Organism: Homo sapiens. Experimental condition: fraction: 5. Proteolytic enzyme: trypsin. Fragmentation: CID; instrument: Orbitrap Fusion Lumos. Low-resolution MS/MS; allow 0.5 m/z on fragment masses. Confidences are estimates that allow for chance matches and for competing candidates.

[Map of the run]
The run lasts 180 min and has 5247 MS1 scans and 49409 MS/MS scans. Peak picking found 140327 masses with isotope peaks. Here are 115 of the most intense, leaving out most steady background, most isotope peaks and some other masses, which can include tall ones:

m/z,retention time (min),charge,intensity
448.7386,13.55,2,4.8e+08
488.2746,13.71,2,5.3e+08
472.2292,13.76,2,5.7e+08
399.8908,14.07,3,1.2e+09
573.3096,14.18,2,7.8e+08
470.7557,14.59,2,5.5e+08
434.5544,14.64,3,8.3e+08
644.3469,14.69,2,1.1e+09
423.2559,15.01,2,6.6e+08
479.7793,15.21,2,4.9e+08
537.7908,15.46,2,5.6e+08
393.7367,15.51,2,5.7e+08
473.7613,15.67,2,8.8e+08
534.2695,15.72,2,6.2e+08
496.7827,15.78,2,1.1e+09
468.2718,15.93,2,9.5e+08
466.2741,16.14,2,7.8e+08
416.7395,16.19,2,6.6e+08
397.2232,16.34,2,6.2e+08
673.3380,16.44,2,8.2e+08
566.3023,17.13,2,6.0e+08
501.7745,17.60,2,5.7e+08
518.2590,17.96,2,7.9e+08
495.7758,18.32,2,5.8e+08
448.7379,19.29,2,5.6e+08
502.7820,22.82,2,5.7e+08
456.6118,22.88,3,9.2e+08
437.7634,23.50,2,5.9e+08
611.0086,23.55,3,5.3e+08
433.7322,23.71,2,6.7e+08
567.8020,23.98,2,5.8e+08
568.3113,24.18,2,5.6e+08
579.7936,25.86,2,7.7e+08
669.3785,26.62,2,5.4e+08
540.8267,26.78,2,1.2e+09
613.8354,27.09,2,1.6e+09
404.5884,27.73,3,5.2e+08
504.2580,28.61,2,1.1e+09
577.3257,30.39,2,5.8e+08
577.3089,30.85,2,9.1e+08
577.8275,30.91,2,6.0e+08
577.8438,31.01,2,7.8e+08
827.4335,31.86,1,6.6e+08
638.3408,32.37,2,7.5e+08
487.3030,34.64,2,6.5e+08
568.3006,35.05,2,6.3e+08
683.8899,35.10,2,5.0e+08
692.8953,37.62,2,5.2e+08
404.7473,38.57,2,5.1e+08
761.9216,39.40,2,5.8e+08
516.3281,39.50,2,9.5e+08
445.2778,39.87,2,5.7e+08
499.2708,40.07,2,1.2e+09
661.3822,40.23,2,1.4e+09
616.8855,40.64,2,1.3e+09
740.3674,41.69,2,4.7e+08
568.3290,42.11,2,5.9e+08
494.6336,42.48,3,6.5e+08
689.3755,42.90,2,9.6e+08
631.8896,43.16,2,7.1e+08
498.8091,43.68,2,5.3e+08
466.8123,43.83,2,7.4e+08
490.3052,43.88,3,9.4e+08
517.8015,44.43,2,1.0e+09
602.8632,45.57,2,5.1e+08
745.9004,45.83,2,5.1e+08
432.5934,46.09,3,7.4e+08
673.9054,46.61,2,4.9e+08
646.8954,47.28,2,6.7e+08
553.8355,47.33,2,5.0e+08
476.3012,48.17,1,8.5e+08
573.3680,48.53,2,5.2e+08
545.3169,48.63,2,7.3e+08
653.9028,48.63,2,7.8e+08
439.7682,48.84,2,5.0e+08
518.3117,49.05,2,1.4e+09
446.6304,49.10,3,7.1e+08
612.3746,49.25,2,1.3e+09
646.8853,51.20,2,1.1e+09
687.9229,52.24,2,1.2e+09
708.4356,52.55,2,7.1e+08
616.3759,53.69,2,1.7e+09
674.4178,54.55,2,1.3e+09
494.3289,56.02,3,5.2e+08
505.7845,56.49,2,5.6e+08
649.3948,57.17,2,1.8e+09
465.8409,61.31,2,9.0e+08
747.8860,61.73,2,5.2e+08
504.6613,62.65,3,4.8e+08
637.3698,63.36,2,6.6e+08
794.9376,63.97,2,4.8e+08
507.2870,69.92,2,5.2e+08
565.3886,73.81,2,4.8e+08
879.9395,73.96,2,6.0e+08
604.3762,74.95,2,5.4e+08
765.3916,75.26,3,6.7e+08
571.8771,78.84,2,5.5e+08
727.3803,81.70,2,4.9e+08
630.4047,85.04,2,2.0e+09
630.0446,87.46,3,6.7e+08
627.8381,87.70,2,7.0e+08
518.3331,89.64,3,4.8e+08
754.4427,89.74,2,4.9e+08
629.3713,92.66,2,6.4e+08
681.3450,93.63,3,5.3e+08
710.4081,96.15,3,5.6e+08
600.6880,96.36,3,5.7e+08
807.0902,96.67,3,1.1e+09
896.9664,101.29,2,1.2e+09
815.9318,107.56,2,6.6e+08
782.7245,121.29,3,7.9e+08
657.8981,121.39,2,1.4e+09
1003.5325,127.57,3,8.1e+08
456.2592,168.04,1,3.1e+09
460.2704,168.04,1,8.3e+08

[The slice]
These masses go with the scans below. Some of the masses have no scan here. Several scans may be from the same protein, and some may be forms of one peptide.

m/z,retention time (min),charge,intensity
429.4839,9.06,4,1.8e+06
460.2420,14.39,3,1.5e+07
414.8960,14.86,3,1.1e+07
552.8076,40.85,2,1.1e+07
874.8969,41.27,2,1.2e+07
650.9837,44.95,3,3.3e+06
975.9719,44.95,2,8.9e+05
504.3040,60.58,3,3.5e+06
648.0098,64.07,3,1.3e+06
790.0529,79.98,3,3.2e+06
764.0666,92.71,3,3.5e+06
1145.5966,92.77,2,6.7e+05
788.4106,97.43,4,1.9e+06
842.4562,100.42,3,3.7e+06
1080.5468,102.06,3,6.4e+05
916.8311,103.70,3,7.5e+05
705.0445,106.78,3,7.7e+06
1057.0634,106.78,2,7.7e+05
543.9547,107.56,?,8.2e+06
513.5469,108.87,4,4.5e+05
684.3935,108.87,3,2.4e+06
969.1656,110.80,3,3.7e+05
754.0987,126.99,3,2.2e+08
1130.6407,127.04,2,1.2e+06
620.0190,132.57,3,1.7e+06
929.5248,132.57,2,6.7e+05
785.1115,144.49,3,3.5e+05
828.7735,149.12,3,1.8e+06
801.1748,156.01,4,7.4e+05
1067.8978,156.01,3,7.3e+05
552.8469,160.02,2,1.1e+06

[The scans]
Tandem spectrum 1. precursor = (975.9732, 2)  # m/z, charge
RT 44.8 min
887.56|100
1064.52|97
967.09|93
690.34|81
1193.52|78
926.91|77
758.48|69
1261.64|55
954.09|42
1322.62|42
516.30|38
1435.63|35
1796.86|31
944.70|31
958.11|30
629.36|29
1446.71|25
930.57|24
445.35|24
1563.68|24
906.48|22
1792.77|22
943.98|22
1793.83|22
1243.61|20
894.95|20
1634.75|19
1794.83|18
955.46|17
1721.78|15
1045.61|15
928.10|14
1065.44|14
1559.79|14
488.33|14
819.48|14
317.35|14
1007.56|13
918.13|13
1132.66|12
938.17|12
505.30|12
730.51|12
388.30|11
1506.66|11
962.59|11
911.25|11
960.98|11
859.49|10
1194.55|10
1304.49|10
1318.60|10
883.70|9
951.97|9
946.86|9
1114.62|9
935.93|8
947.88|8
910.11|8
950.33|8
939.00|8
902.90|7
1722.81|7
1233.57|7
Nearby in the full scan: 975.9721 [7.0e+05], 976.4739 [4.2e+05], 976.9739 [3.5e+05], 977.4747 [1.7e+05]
Peptide call: [TMT6plex]-SAGALEEGTSEGQLC[Carbamidomethyl]GR
Conf.: almost certain
Next best: none close
What each peak is:
887.56 → b7+
1064.52 → y10+
967.09 → precursor-H2O++
690.34 → y6+
1193.52 → y11+
758.48 → b6+
1261.64 → b11+
1322.62 → y12+
516.30 → b4+
1435.63 → y13+
944.70 → b8+
629.36 → b5+
1446.71 → b13+
445.35 → b3+
1563.68 → y15+
906.48 → y8+
1243.61 → b11-H2O+
1634.75 → y16+
1045.61 → b9+
1065.44 → y10+ isotope
1559.79 → b14+
488.33 → a4+
819.48 → y7+
317.35 → b1+
1007.56 → y9+
1132.66 → b10+
505.30 → y4+
730.51 → a6+
388.30 → b2+
1506.66 → y14+
859.49 → a7+
1194.55 → y11+ isotope
1304.49 → y12-H2O+
1318.60 → b12+
1114.62 → b10-H2O+
1233.57 → a11+

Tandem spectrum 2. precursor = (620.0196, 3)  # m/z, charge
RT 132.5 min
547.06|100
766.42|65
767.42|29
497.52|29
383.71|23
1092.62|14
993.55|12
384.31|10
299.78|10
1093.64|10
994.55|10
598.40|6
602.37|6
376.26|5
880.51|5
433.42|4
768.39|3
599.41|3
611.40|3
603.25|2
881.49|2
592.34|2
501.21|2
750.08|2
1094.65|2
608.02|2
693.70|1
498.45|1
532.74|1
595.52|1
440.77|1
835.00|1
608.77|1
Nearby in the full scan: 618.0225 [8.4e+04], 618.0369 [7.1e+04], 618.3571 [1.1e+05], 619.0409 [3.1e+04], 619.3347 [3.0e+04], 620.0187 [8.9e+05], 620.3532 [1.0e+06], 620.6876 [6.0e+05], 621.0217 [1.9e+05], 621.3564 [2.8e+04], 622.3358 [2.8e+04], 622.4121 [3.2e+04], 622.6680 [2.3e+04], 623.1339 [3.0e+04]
Peptide call: [TMT6plex]-FALDFGLVPAPPAGTR
Conf.: highly likely
Next best: none close
What each peak is:
547.06 → b8++
766.42 → y8+
767.42 → y8+ isotope
497.52 → b7++
383.71 → y8++
1092.62 → b8+
993.55 → b7+
299.78 → y6++
1093.64 → b8+ isotope
994.55 → b7+ isotope
598.40 → y6+
880.51 → b6+
433.42 → y9++
599.41 → y6+ isotope
881.49 → b6+ isotope
592.34 → y12++

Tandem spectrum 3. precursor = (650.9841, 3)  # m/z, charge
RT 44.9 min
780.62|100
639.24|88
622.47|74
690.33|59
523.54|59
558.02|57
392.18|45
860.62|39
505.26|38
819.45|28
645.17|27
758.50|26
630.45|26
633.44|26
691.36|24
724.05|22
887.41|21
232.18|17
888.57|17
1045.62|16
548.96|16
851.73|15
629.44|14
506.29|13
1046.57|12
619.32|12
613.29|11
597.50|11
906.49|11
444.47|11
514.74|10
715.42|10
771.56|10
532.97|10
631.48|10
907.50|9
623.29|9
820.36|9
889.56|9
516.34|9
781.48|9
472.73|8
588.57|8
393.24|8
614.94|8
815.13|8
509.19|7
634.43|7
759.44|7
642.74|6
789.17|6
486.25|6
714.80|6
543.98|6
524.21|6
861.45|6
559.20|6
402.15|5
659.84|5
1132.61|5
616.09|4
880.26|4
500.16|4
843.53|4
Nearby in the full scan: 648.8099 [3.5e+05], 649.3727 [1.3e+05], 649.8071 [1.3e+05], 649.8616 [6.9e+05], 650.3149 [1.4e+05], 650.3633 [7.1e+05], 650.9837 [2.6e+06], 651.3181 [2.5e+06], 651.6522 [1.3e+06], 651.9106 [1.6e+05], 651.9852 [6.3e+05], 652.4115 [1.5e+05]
Same neutral mass as scan 1, at another charge and at about the same time. The peaks in common include scan 1's b6+, b7+, b9+, b10+, y4+, y6+, y7+ and y8+.
Peptide call: [TMT6plex]-SAGALEEGTSEGQLC[Carbamidomethyl]GR
Conf.: almost certain
Next best: none close
What each peak is:
780.62 → b14++
622.47 → b11-H2O++
690.33 → y6+
523.54 → b9++
558.02 → b10-H2O++
392.18 → y3+
860.62 → b15++
505.26 → y4+
819.45 → y7+
645.17 → precursor-H2O+++
758.50 → b6+
633.44 → y5+
691.36 → y6+ isotope
724.05 → b13++
887.41 → b7+
232.18 → y2+
1045.62 → b9+
629.44 → b5+
506.29 → y4+ isotope
1046.57 → b9+ isotope
597.50 → y11++
906.49 → y8+
771.56 → b14-H2O++
532.97 → y10++
820.36 → y7+ isotope
516.34 → b4+
472.73 → b8++
393.24 → y3+ isotope
634.43 → y5+ isotope
759.44 → b6+ isotope
714.80 → b13-H2O++
659.84 → b12++
1132.61 → b10+

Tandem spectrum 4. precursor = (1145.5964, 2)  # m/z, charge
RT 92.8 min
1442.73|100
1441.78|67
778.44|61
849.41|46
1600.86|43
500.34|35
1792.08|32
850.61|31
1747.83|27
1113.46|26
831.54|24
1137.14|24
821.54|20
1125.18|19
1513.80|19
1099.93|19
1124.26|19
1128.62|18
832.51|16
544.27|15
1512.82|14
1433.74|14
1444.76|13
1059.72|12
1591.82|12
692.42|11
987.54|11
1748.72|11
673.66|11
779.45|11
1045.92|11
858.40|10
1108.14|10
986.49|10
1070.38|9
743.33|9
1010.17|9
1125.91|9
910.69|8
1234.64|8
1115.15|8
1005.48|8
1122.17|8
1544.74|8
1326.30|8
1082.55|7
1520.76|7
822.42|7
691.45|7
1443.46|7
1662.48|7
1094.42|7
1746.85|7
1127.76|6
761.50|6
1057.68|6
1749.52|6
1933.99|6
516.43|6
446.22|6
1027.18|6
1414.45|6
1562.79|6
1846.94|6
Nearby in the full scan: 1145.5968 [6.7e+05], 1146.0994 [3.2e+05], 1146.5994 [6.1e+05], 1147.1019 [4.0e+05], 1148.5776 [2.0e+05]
Peptide call: [TMT6plex]-QSVFSAPSLSAGASAAEPLDR
Conf.: highly likely
Next best: none close
What each peak is:
1441.78 → y15+
778.44 → b5+
849.41 → b6+
500.34 → y4+
831.54 → b6-H2O+
821.54 → a6+
1128.62 → b9-H2O+
544.27 → b3+
1512.82 → y16+
779.45 → b5+ isotope
858.40 → y8+
986.49 → y10+
691.45 → b4+
1746.85 → y18+
761.50 → b5-NH3+
1057.68 → y11+
516.43 → a3+
1562.79 → a15+

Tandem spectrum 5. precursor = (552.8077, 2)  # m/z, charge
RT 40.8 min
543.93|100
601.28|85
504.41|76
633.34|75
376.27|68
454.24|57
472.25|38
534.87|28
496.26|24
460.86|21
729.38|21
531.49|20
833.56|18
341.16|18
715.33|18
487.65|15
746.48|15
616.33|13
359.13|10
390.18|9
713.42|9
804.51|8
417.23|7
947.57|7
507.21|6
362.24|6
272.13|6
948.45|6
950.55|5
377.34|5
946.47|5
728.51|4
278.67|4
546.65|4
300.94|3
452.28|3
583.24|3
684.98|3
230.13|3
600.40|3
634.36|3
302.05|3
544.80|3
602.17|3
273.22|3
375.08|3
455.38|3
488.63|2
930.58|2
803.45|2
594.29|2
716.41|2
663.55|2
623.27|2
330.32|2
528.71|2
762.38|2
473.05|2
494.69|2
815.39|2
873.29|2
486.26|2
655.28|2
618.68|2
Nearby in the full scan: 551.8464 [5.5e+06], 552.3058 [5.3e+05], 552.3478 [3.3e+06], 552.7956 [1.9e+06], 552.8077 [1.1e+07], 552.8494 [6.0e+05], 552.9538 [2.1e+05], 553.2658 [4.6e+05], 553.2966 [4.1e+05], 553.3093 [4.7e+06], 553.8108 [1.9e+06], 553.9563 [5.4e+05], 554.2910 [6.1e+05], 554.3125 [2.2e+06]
Peptide call: [Acetyl]-AASSLEQK[TMT6plex]
Conf.: almost certain
Next best: none close
What each peak is:
543.93 → precursor-H2O++
601.28 → b6+
504.41 → y2+
633.34 → y3+
376.27 → y1+
454.24 → b5-H2O+
472.25 → b5+
496.26 → y7++
460.86 → y6++
729.38 → b7+
833.56 → y5+
341.16 → b4-H2O+
746.48 → y4+
616.33 → y3-NH3+
359.13 → b4+
417.23 → y5++
272.13 → b3+
377.34 → y1+ isotope
728.51 → y4-H2O+
583.24 → b6-H2O+
634.36 → y3+ isotope
602.17 → b6+ isotope
455.38 → b5-H2O+ isotope
473.05 → b5+ isotope
815.39 → y5-H2O+
486.26 → y2-H2O+

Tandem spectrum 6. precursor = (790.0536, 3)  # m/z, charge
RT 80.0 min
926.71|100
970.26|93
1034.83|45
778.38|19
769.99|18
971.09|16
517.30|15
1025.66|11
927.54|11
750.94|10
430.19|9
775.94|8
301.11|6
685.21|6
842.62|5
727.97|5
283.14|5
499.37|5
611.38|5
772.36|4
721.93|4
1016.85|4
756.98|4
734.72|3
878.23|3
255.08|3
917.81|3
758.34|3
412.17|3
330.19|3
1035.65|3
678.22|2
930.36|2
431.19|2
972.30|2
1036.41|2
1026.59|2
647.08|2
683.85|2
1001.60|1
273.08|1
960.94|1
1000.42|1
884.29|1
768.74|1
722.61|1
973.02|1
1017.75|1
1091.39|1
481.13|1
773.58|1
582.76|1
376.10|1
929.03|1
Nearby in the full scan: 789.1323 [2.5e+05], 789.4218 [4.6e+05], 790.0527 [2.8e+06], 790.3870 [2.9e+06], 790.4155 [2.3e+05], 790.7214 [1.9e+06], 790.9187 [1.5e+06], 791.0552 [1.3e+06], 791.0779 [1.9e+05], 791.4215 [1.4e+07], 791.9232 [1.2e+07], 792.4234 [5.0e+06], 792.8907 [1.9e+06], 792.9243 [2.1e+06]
Peptide call: none found

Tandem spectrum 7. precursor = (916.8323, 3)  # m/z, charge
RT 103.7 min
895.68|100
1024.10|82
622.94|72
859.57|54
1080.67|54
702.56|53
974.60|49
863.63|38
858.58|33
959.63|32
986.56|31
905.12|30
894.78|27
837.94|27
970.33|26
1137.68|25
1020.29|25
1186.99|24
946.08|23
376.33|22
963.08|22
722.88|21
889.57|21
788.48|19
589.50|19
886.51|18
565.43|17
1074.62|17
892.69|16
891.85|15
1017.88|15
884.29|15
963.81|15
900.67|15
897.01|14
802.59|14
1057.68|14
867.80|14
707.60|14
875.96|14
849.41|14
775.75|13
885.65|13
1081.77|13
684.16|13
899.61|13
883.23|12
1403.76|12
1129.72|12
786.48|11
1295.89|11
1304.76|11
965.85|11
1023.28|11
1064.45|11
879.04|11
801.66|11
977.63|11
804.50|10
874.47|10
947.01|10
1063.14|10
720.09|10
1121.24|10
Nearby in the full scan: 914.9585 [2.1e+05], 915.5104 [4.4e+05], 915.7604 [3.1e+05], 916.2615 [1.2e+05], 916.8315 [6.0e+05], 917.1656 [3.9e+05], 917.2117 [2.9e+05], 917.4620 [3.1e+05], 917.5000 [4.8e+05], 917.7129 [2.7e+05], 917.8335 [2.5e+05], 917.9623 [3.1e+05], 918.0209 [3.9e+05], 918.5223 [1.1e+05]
Peptide call: [TMT6plex]-RVTFALPDDAETEDTGVLNVK[TMT6plex]
Conf.: almost certain
Next best: none close
What each peak is:
895.68 → b14++
1024.10 → b17++
622.94 → b9++
1080.67 → b18++
702.56 → y4+
974.60 → b16++
858.58 → y6+
959.63 → y7+
837.94 → b13++
1137.68 → b19++
946.08 → b15++
376.33 → y1+
722.88 → b11++
589.50 → y3+
886.51 → b14-H2O++
565.43 → b8++
1074.62 → y8+
1057.68 → y8-NH3+
899.61 → b6-H2O+
1129.72 → b8+
1304.76 → y10+
801.66 → y5+
804.50 → b5+

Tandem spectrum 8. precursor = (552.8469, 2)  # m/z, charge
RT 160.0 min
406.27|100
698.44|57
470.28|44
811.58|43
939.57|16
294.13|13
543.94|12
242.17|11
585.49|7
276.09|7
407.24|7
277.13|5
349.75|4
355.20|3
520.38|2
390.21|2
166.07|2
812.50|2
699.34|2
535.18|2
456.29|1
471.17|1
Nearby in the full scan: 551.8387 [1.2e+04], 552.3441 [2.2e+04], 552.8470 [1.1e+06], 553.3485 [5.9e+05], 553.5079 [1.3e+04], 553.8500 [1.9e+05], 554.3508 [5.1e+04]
Peptide call: [TMT6plex]-ILEILQF
Conf.: highly likely
Next best: none close
What each peak is:
698.44 → b4+
811.58 → b5+
939.57 → b6+
294.13 → y2+
543.94 → precursor-H2O++
585.49 → b3+
276.09 → y2-H2O+
407.24 → y3+
520.38 → y4+
390.21 → y3-NH3+
166.07 → y1+
812.50 → b5+ isotope
699.34 → b4+ isotope
456.29 → b2+

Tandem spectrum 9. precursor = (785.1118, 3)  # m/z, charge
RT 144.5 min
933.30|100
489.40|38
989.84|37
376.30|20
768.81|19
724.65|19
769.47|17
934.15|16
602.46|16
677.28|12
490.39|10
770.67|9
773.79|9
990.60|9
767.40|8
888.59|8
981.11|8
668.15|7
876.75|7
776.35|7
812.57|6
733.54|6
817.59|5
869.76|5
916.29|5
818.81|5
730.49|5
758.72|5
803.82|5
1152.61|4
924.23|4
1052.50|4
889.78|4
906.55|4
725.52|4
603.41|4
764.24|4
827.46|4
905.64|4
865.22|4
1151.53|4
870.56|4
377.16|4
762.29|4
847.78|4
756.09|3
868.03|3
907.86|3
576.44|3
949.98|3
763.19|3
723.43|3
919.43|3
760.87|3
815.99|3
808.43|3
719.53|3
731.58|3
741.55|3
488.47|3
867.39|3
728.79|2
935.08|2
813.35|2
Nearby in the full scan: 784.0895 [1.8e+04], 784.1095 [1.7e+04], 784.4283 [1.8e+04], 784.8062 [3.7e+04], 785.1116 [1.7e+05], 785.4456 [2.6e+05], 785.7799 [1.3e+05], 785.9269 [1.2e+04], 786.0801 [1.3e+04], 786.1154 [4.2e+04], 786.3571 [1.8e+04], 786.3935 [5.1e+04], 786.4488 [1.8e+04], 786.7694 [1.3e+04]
Peptide call: [TMT6plex]-VTMENTFVNSLASQIIK[TMT6plex]
Conf.: almost certain
Next best: none close
What each peak is:
933.30 → b15++
489.40 → y2+
989.84 → b16++
376.30 → y1+
768.81 → b12++
724.65 → b11-H2O++ or y11++
602.46 → y3+
677.28 → b10++
490.39 → y2+ isotope
888.59 → y6+
817.59 → y5+
730.49 → y4+
1052.50 → b7+
889.78 → y6+ isotope
603.41 → y3+ isotope
1151.53 → b8+
377.16 → y1+ isotope
731.58 → y4+ isotope

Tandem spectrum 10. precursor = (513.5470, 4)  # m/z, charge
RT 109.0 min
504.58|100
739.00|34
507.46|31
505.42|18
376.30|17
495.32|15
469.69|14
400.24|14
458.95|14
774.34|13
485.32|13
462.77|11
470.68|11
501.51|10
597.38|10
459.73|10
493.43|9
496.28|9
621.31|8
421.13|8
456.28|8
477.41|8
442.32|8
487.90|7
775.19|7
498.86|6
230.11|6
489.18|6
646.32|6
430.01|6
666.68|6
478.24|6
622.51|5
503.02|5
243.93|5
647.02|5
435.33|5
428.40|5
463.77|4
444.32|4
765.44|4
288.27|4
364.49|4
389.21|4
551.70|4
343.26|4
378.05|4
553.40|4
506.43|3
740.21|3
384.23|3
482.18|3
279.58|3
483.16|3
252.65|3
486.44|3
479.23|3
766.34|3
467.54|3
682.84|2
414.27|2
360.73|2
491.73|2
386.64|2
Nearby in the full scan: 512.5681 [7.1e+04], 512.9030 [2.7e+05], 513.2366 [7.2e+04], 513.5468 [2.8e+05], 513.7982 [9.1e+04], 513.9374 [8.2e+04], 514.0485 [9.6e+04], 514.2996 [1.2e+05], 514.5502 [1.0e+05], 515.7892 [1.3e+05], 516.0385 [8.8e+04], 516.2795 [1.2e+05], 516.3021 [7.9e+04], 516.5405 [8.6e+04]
Peptide call: [TMT6plex]-TFLEGFRLPGEAQK[TMT6plex]
Conf.: almost certain
Next best: none close
What each peak is:
504.58 → y2+
739.00 → b11++
505.42 → y2+ isotope
376.30 → y1+
774.34 → b12++
462.77 → b6++
597.38 → b8++

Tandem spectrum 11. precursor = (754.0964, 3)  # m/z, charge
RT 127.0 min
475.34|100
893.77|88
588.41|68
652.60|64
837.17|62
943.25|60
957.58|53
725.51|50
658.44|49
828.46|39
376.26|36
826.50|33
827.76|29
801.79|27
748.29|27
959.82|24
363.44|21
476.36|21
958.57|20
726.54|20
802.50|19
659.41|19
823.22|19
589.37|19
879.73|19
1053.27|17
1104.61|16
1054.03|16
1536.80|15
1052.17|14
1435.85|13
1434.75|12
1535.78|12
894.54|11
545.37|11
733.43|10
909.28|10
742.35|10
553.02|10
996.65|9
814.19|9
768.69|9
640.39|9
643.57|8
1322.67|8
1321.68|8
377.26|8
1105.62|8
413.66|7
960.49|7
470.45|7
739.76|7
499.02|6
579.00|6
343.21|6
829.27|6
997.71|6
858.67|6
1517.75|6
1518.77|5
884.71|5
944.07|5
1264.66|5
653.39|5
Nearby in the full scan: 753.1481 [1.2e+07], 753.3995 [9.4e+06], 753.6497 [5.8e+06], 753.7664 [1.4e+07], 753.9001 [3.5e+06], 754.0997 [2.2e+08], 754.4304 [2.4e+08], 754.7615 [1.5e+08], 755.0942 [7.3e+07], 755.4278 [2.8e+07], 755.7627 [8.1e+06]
Peptide call: [TMT6plex]-LTTLPSDFC[Carbamidomethyl]GLTHLVK[TMT6plex]
Conf.: almost certain
Next best: none close
What each peak is:
475.34 → y2+
893.77 → b14++
588.41 → y3+
652.60 → y9++
837.17 → b13++
943.25 → b15++
957.58 → b7+
725.51 → y4+
658.44 → b4+
376.26 → y1+
826.50 → y5+
801.79 → y12++
748.29 → precursor-H2O+++
959.82 → y15++
363.44 → y4++
476.36 → y2+ isotope
958.57 → b7+ isotope
726.54 → y4+ isotope
659.41 → b4+ isotope
589.37 → y3+ isotope
1104.61 → b8+
1435.85 → b11+ isotope
1434.75 → b11+
1535.78 → b12+
545.37 → b3+
909.28 → y14++
553.02 → b8++
996.65 → y7+
768.69 → b12++
640.39 → b4-H2O+
643.57 → y9-H2O++
1321.68 → b10+
377.26 → y1+ isotope
1105.62 → b8+ isotope
413.66 → y5++
470.45 → y6++
499.02 → y7++
579.00 → y8++
343.21 → b1+
997.71 → y7+ isotope
858.67 → y13++
1517.75 → b12-H2O+
1518.77 → b12-H2O+ isotope
1264.66 → b9+

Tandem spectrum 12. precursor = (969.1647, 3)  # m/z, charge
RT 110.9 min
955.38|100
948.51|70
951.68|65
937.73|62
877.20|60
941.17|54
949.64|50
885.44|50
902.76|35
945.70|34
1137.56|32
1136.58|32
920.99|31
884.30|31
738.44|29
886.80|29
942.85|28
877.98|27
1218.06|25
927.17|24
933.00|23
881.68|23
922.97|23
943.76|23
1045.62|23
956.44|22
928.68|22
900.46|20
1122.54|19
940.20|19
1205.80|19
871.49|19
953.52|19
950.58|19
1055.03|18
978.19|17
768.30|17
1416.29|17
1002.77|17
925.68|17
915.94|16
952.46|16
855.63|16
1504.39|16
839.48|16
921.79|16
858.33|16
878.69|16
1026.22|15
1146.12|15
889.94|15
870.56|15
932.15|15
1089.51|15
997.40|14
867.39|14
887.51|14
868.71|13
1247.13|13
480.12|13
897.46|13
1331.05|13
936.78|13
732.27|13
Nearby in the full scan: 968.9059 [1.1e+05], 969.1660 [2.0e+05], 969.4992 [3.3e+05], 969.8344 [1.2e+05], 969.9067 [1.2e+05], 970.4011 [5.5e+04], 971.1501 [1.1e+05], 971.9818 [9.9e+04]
Peptide call: not identified

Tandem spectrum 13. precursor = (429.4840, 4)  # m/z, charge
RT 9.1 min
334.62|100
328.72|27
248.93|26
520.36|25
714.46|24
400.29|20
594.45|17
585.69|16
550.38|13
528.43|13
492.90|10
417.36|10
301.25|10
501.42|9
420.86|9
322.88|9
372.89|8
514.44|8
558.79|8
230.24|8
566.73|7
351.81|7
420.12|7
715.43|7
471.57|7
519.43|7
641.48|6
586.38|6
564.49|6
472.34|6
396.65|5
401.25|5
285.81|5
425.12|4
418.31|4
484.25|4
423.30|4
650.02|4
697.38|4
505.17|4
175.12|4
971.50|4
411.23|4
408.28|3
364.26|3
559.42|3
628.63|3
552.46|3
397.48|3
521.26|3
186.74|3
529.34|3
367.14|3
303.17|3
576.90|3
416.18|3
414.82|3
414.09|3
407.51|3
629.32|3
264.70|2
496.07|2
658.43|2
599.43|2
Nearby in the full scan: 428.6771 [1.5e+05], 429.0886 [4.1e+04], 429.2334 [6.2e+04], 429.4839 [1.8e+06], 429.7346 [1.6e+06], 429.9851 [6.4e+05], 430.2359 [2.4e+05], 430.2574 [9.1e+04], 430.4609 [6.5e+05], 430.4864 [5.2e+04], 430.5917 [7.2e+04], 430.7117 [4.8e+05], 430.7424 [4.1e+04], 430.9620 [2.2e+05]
Peptide call: [TMT6plex]-AVQADQERERQR
Conf.: almost certain
Next best: none close
What each peak is:
334.62 → y7+++
714.46 → b5+
400.29 → b2+
594.45 → y9++
528.43 → b3+
301.25 → b1+
501.42 → y7++
372.89 → y5++ or y8+++
514.44 → b11+++
558.79 → y8++
715.43 → b5+ isotope
564.49 → b8++
401.25 → b2+ isotope
175.12 → y1+
971.50 → b7+
529.34 → b3+ isotope
303.17 → y2+
658.43 → y10++
599.43 → b4+

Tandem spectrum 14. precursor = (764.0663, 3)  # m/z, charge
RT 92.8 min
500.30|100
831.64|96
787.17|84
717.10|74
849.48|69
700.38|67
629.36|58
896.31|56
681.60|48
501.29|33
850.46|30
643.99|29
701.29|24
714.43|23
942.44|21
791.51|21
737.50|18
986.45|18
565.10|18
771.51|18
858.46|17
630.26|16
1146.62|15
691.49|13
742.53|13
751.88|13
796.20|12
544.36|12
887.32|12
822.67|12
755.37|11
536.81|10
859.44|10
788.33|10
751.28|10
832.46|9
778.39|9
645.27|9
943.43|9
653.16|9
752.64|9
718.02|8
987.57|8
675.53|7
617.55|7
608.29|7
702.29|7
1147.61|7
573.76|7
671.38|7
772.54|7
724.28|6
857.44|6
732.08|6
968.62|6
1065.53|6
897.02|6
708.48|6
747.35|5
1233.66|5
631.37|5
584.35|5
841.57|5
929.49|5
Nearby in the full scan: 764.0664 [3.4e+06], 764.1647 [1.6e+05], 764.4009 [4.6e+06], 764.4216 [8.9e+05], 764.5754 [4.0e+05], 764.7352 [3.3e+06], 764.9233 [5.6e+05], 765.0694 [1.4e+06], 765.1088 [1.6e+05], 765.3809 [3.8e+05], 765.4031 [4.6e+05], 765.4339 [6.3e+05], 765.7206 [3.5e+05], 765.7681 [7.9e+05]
The same neutral mass as scan 4, at another charge and at about the same time. Shared peaks include scan 4's b3+, b4+, b5+, b6+, y4+, y8+ and y10+.
Peptide call: [TMT6plex]-QSVFSAPSLSAGASAAEPLDR
Conf.: almost certain
Next best: none close
What each peak is:
500.30 → y4+
831.64 → b16++
787.17 → b15-H2O++
717.10 → b13++
849.48 → b6+
700.38 → y6+
629.36 → y5+
896.31 → b17++
681.60 → b12++
501.29 → y4+ isotope
850.46 → b6+ isotope
643.99 → b11-H2O++
701.29 → y6+ isotope
791.51 → y17-H2O++
986.45 → y10+
771.51 → y7+
858.46 → y8+
630.26 → y5+ isotope
1146.62 → b9+
691.49 → b4+
796.20 → b15++
544.36 → b3+
822.67 → b16-H2O++
859.44 → y8+ isotope
778.39 → b5+
653.16 → b11++
987.57 → y10+ isotope
617.55 → b10++
1147.61 → b9+ isotope
772.54 → y7+ isotope
1233.66 → b10+

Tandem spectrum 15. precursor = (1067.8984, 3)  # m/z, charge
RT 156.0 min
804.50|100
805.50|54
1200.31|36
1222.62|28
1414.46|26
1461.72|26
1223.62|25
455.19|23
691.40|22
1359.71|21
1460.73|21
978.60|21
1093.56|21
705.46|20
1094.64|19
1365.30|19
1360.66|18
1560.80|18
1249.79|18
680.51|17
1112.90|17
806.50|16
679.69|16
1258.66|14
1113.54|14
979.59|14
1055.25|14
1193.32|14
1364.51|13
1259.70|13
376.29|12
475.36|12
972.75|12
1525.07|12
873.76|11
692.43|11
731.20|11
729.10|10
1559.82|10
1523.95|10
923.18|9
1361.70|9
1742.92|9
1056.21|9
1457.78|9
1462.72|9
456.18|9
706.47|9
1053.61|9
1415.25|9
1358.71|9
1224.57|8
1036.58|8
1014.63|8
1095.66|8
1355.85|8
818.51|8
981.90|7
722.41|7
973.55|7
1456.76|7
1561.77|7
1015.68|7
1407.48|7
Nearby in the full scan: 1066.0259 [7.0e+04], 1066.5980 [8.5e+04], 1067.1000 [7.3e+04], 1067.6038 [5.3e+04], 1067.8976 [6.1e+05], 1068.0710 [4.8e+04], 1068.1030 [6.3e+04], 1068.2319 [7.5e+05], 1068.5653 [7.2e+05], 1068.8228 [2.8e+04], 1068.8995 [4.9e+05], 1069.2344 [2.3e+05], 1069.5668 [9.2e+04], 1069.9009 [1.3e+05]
Peptide call: [TMT6plex]-C[Carbamidomethyl]TSLLPLEDVVSVVTHEDC[Carbamidomethyl]ITEVK[TMT6plex]
Conf.: almost certain
Next best: none close
What each peak is:
804.50 → b5+
805.50 → b5+ isotope
1222.62 → y8+
1223.62 → y8+ isotope
691.40 → b4+
1359.71 → y9+
1460.73 → y10+
978.60 → y6+
1093.56 → y7+
705.46 → y4+
1360.66 → y9+ isotope
680.51 → y9++
1112.90 → b18++
1258.66 → b9+
979.59 → y6+ isotope
1055.25 → b17++
1364.51 → b22++
1259.70 → b9+ isotope
376.29 → y1+
475.36 → y2+
972.75 → y15++
873.76 → y13++
692.43 → b4+ isotope
729.10 → b11++
1559.82 → y11+
923.18 → y14++
706.47 → y4+ isotope
1014.63 → b7+
818.51 → y5+
1456.76 → b11+

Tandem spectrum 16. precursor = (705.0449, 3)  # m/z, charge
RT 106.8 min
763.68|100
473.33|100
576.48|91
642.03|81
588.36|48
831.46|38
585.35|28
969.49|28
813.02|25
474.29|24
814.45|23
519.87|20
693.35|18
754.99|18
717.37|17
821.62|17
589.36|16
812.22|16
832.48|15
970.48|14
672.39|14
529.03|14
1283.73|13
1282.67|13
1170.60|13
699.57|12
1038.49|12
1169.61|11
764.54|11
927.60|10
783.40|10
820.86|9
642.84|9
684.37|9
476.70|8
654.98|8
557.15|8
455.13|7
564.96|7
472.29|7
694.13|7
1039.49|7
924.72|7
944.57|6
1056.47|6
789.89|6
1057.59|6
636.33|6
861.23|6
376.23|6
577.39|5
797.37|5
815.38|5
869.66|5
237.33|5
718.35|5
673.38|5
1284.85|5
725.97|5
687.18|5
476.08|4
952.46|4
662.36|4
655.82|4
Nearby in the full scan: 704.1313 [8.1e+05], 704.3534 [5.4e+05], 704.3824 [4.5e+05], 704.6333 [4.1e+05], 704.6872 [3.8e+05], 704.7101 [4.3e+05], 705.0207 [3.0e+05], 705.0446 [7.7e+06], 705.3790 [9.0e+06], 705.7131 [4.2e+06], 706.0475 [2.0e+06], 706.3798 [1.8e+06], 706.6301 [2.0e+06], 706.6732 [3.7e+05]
Peptide call: [TMT6plex]-YNEFSVSLLNEDPK[TMT6plex]
Conf.: almost certain
Next best: none close
What each peak is:
763.68 → b11++
473.33 → y2+
576.48 → b8-H2O++
642.03 → b9++
588.36 → y3+
831.46 → y5+
585.35 → b8++
969.49 → b6+
474.29 → y2+ isotope
814.45 → y5-NH3+
519.87 → b7-H2O++
717.37 → y4+
589.36 → y3+ isotope
832.48 → y5+ isotope
970.48 → b6+ isotope
529.03 → b7++
1282.67 → b9+
1038.49 → b7-H2O+
1169.61 → b8+
783.40 → b4+
820.86 → b12++
944.57 → y6+
1056.47 → b7+
636.33 → b3+
376.23 → y1+
815.38 → y5-NH3+ isotope
869.66 → b13++
237.33 → y2++
718.35 → y4+ isotope
952.46 → b6-NH3+

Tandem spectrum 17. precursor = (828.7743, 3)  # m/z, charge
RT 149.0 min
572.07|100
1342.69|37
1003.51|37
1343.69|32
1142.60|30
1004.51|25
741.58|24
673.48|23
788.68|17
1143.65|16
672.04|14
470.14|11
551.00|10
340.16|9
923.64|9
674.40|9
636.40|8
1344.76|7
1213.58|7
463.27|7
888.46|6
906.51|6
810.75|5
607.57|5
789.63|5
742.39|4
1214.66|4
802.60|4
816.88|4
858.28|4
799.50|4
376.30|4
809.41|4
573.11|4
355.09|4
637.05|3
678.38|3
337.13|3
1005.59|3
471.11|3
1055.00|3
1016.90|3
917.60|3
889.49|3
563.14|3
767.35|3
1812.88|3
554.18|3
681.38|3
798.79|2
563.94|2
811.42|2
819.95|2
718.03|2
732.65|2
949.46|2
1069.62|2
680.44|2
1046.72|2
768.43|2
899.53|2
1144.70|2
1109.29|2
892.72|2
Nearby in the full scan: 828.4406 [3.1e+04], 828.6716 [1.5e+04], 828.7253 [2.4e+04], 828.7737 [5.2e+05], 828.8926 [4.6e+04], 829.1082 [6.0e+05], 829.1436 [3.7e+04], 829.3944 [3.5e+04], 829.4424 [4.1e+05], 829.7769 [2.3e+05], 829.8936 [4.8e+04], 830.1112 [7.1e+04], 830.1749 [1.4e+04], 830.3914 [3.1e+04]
Peptide call: [TMT6plex]-WFDPLDPLEPEQDPLSK[TMT6plex]
Conf.: almost certain
Next best: none close
What each peak is:
572.07 → y8++
1342.69 → b9+
1003.51 → b6+
1343.69 → b9+ isotope
1142.60 → y8+
1004.51 → b6+ isotope
741.58 → y11++
673.48 → y4+
1143.65 → y8+ isotope
672.04 → b9++
551.00 → b7++
340.16 → b3++
674.40 → y4+ isotope
636.40 → y9++
1213.58 → b8+
463.27 → y2+
888.46 → b5+
906.51 → b13++
607.57 → b8++
1214.66 → b8+ isotope
376.30 → y1+
678.38 → b3+
337.13 → y4++
1055.00 → b16++
889.49 → b5+ isotope
798.79 → y12++

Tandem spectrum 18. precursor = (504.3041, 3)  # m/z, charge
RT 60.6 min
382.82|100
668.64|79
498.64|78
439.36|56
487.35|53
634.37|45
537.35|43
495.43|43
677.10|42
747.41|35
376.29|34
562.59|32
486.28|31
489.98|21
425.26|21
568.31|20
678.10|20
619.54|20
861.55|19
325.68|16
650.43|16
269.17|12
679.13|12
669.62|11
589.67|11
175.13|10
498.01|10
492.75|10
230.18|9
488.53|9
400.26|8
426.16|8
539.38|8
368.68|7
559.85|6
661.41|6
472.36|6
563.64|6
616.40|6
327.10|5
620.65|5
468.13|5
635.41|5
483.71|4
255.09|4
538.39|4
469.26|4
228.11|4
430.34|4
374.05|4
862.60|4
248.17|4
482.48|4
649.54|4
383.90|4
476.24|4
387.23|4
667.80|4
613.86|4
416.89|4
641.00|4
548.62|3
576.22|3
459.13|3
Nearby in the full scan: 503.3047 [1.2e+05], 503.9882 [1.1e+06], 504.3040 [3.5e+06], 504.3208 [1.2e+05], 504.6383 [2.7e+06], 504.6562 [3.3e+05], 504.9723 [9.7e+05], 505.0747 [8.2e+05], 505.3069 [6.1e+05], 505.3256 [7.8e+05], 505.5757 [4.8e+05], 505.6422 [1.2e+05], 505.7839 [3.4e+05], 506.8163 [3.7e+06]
Peptide call: [TMT6plex]-AVHINLEEK[TMT6plex]
Conf.: almost certain
Next best: none close
What each peak is:
382.82 → b5++
498.64 → precursor-H2O+++
439.36 → b6++
487.35 → y2-H2O+ or y6++
634.37 → y3+
537.35 → b3+
747.41 → y4+
376.29 → y1+
568.31 → b8++
861.55 → y5+
325.68 → b4++
650.43 → b4+
269.17 → b3++
400.26 → b2+
616.40 → y3-H2O+
635.41 → y3+ isotope
538.39 → b3+ isotope
862.60 → y5+ isotope

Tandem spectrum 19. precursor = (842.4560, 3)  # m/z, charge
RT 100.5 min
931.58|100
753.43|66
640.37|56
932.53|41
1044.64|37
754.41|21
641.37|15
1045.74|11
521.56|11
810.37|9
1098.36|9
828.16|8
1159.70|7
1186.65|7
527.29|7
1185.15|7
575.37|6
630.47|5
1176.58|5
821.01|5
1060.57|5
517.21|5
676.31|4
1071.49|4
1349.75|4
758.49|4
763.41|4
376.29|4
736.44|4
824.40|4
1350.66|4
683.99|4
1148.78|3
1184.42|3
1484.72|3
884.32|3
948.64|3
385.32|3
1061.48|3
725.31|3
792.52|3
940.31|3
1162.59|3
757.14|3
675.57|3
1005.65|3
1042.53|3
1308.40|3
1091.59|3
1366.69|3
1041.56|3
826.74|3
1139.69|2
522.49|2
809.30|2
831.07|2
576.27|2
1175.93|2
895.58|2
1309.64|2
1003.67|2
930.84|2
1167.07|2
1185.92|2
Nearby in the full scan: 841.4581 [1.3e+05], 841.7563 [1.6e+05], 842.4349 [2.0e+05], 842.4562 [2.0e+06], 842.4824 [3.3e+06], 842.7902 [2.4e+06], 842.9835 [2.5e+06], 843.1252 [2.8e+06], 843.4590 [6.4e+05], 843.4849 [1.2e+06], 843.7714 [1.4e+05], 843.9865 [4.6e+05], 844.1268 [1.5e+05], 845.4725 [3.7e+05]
Peptide call: [TMT6plex]-TWIQSTNVPIDIEEERPIR
Conf.: highly likely
Next best: none close
What each peak is:
521.56 → y8++ or y13-H2O+++
1098.36 → y18++
1159.70 → b8+
630.47 → b3+
1060.57 → b7+
517.21 → b2+
758.49 → b4+
683.99 → y11++
1484.72 → b11+
948.64 → y16++
385.32 → y3+
1061.48 → b7+ isotope
1042.53 → b7-H2O+
1366.69 → y11+
1041.56 → y8+

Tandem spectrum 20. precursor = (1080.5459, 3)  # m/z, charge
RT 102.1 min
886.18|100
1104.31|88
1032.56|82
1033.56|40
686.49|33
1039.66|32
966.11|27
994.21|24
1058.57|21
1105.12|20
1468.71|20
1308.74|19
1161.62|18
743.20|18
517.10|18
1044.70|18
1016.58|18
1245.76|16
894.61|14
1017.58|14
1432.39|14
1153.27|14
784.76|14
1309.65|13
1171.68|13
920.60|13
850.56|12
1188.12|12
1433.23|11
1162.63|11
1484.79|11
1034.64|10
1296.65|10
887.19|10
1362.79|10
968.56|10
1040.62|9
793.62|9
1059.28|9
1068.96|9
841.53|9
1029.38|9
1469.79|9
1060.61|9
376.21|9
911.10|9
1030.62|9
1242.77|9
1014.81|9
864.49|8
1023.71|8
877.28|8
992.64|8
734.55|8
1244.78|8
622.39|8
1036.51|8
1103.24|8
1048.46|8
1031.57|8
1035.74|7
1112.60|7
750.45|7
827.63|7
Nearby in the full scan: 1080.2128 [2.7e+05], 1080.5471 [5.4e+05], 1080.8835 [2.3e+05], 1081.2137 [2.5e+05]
Peptide call: unassigned

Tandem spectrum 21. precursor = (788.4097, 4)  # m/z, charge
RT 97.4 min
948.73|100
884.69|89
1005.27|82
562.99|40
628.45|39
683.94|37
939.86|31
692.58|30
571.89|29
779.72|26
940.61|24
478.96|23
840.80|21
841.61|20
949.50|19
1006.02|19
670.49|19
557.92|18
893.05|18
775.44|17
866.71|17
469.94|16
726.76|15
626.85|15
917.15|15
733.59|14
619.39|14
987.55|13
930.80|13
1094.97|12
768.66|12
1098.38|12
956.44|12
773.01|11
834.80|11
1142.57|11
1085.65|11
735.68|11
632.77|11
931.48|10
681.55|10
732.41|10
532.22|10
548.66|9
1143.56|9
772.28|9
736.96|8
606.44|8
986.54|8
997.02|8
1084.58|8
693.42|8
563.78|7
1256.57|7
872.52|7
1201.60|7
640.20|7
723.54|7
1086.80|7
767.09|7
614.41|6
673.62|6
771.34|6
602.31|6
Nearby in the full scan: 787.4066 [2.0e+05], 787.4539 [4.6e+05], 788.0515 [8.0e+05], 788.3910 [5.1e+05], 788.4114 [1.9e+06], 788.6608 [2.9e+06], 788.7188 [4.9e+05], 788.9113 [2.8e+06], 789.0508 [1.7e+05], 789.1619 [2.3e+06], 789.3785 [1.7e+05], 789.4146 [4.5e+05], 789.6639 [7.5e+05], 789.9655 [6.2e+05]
Against scan 19, the neutral mass is about 625.26 Da heavier. Recurring here: that scan's y11++, y16++ and y18++. Shifted by that mass: scan 19's b2+ to 1142.57 (b7+ here).
Peptide call: [TMT6plex]-HLC[Carbamidomethyl]TNTWIQSTNVPIDIEEERPIR
Conf.: highly likely
Next best: none close
What each peak is:
948.73 → y16++
884.69 → y15++
1005.27 → y17++
628.45 → b8++
683.94 → y11++
692.58 → b9++
571.89 → b7++
478.96 → b6++
670.49 → y5+
893.05 → b13++
733.59 → y12++
1098.38 → y18++
956.44 → b6+
1142.57 → b7+
1143.56 → b7+ isotope
1256.57 → y21++
640.20 → b3+

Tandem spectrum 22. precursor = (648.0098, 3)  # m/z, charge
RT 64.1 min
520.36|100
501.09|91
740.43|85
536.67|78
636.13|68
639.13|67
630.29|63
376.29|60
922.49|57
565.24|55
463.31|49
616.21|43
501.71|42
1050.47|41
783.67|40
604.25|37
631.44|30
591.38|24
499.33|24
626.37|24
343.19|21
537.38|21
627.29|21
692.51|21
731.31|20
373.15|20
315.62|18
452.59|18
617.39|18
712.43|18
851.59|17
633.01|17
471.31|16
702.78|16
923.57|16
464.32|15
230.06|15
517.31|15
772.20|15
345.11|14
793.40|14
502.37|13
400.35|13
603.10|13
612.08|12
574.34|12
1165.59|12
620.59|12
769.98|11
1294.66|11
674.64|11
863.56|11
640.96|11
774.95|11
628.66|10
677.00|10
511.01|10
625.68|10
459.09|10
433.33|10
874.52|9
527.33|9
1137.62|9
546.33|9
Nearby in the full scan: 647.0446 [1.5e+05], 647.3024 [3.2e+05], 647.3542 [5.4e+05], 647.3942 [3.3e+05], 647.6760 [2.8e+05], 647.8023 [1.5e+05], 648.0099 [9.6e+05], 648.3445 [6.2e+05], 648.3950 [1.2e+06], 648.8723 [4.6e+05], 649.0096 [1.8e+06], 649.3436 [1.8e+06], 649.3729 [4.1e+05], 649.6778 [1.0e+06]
Peptide call: [TMT6plex]-LFTTTEQDEQGSK[TMT6plex]
Conf.: almost certain
Next best: none close
What each peak is:
520.36 → y3+
740.43 → b11++
376.29 → y1+
922.49 → b6+
463.31 → y2+
1050.47 → b7+
783.67 → b12++
591.38 → b3+
343.19 → b1+
692.51 → b4+
923.57 → b6+ isotope
464.32 → y2+ isotope
793.40 → b5+
574.34 → b8-H2O++ or b3-NH3+
1165.59 → b8+
1294.66 → b9+
774.95 → b12-H2O++
511.01 → y7++
625.68 → y9++

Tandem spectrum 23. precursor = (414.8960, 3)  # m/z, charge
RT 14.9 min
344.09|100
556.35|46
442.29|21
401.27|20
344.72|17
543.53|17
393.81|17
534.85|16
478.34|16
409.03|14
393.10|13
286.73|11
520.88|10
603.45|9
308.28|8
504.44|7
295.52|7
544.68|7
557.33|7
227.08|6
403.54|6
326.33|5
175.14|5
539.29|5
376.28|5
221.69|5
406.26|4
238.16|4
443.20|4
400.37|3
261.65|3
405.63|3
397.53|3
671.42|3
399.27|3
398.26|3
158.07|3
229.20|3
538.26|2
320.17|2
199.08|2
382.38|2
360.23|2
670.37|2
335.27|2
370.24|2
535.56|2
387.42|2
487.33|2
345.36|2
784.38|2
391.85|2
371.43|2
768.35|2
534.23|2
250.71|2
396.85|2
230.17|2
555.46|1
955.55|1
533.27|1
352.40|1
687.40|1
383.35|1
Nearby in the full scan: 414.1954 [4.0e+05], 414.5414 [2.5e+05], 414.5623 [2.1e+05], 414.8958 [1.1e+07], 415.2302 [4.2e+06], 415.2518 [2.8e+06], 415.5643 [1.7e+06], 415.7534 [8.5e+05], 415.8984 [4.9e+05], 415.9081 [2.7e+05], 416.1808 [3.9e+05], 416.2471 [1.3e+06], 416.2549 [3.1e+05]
Peptide call: [TMT6plex]-ARDDNPGLR
Conf.: almost certain
Next best: none close
What each peak is:
344.09 → b4++
556.35 → y5+
442.29 → y4+
401.27 → b5++
393.81 → y7++
534.85 → b8++
478.34 → b7++
409.03 → precursor-H2O+++
286.73 → b3++
557.33 → y5+ isotope
175.14 → y1+
221.69 → y4++
443.20 → y4+ isotope
671.42 → y6+
158.07 → y1-NH3+
229.20 → b2++
670.37 → b4-NH3+
955.55 → b7+
687.40 → b4+

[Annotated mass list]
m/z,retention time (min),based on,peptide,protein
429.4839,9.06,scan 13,[TMT6plex]-AVQADQERERQR,LRRC59
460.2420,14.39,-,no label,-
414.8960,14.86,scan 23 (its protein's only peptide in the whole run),[TMT6plex]-ARDDNPGLR,RCL1 (rests on one peptide)
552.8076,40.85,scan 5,[Acetyl]-AASSLEQK[TMT6plex],MAP2K7
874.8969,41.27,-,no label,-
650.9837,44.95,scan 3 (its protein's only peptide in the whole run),[TMT6plex]-SAGALEEGTSEGQLC[Carbamidomethyl]GR,ARMC10 (rests on one peptide)
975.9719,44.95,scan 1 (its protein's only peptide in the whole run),[TMT6plex]-SAGALEEGTSEGQLC[Carbamidomethyl]GR,ARMC10 (rests on one peptide)
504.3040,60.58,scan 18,[TMT6plex]-AVHINLEEK[TMT6plex],PLEKHN1
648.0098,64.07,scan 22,[TMT6plex]-LFTTTEQDEQGSK[TMT6plex],ITPR3
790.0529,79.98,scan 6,no label,-
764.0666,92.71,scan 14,[TMT6plex]-QSVFSAPSLSAGASAAEPLDR,ITPR3
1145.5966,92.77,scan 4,[TMT6plex]-QSVFSAPSLSAGASAAEPLDR,ITPR3
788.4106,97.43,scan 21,[TMT6plex]-HLC[Carbamidomethyl]TNTWIQSTNVPIDIEEERPIR,ITPR3
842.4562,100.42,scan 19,[TMT6plex]-TWIQSTNVPIDIEEERPIR,ITPR3
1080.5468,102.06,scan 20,no label,-
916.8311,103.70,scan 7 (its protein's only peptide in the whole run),[TMT6plex]-RVTFALPDDAETEDTGVLNVK[TMT6plex],MPHOSPH10 (rests on one peptide)
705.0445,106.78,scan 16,[TMT6plex]-YNEFSVSLLNEDPK[TMT6plex],HEATR1
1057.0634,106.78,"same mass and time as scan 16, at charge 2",[TMT6plex]-YNEFSVSLLNEDPK[TMT6plex],HEATR1
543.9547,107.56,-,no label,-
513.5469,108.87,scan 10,[TMT6plex]-TFLEGFRLPGEAQK[TMT6plex],ARFGEF2
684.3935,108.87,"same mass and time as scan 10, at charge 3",[TMT6plex]-TFLEGFRLPGEAQK[TMT6plex],ARFGEF2
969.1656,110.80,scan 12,no label,-
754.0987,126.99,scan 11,[TMT6plex]-LTTLPSDFC[Carbamidomethyl]GLTHLVK[TMT6plex],LRRC59
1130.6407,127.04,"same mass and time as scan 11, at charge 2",[TMT6plex]-LTTLPSDFC[Carbamidomethyl]GLTHLVK[TMT6plex],LRRC59
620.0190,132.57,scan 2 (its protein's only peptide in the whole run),[TMT6plex]-FALDFGLVPAPPAGTR,L3HYPDH (rests on one peptide)
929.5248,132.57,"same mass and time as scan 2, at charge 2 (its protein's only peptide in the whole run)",[TMT6plex]-FALDFGLVPAPPAGTR,L3HYPDH (rests on one peptide)
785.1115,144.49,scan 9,[TMT6plex]-VTMENTFVNSLASQIIK[TMT6plex],HEATR1
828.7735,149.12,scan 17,[TMT6plex]-WFDPLDPLEPEQDPLSK[TMT6plex],SIPA1L3
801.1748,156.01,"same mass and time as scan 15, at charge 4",[TMT6plex]-C[Carbamidomethyl]TSLLPLEDVVSVVTHEDC[Carbamidomethyl]ITEVK[TMT6plex],ITPR3
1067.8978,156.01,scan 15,[TMT6plex]-C[Carbamidomethyl]TSLLPLEDVVSVVTHEDC[Carbamidomethyl]ITEVK[TMT6plex],ITPR3
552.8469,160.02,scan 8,[TMT6plex]-ILEILQF,ITPR3 (or a close relative)

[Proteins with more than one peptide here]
- Scans 4, 8, 14, 15, 19, 21 and 22: 6 peptides of Inositol 1,4,5-trisphosphate-gated calcium channel ITPR3 (ITPR3, Q14573). These scans cover residues 391-414, 933-953, 971-977, 1387-1410 and 2155-2167 of its 2671 residues. 1 of the peptides could also come from a close relative.
- Scans 9 and 16: 2 peptides of HEAT repeat-containing protein 1 (HEATR1, Q9H583). These scans cover residues 272-288 and 1067-1080 of its 2144 residues.
- Scans 11 and 13: 2 peptides of Leucine-rich repeat-containing protein 59 (LRRC59, Q96AG4). These scans cover residues 51-66 and 150-161 of its 307 residues.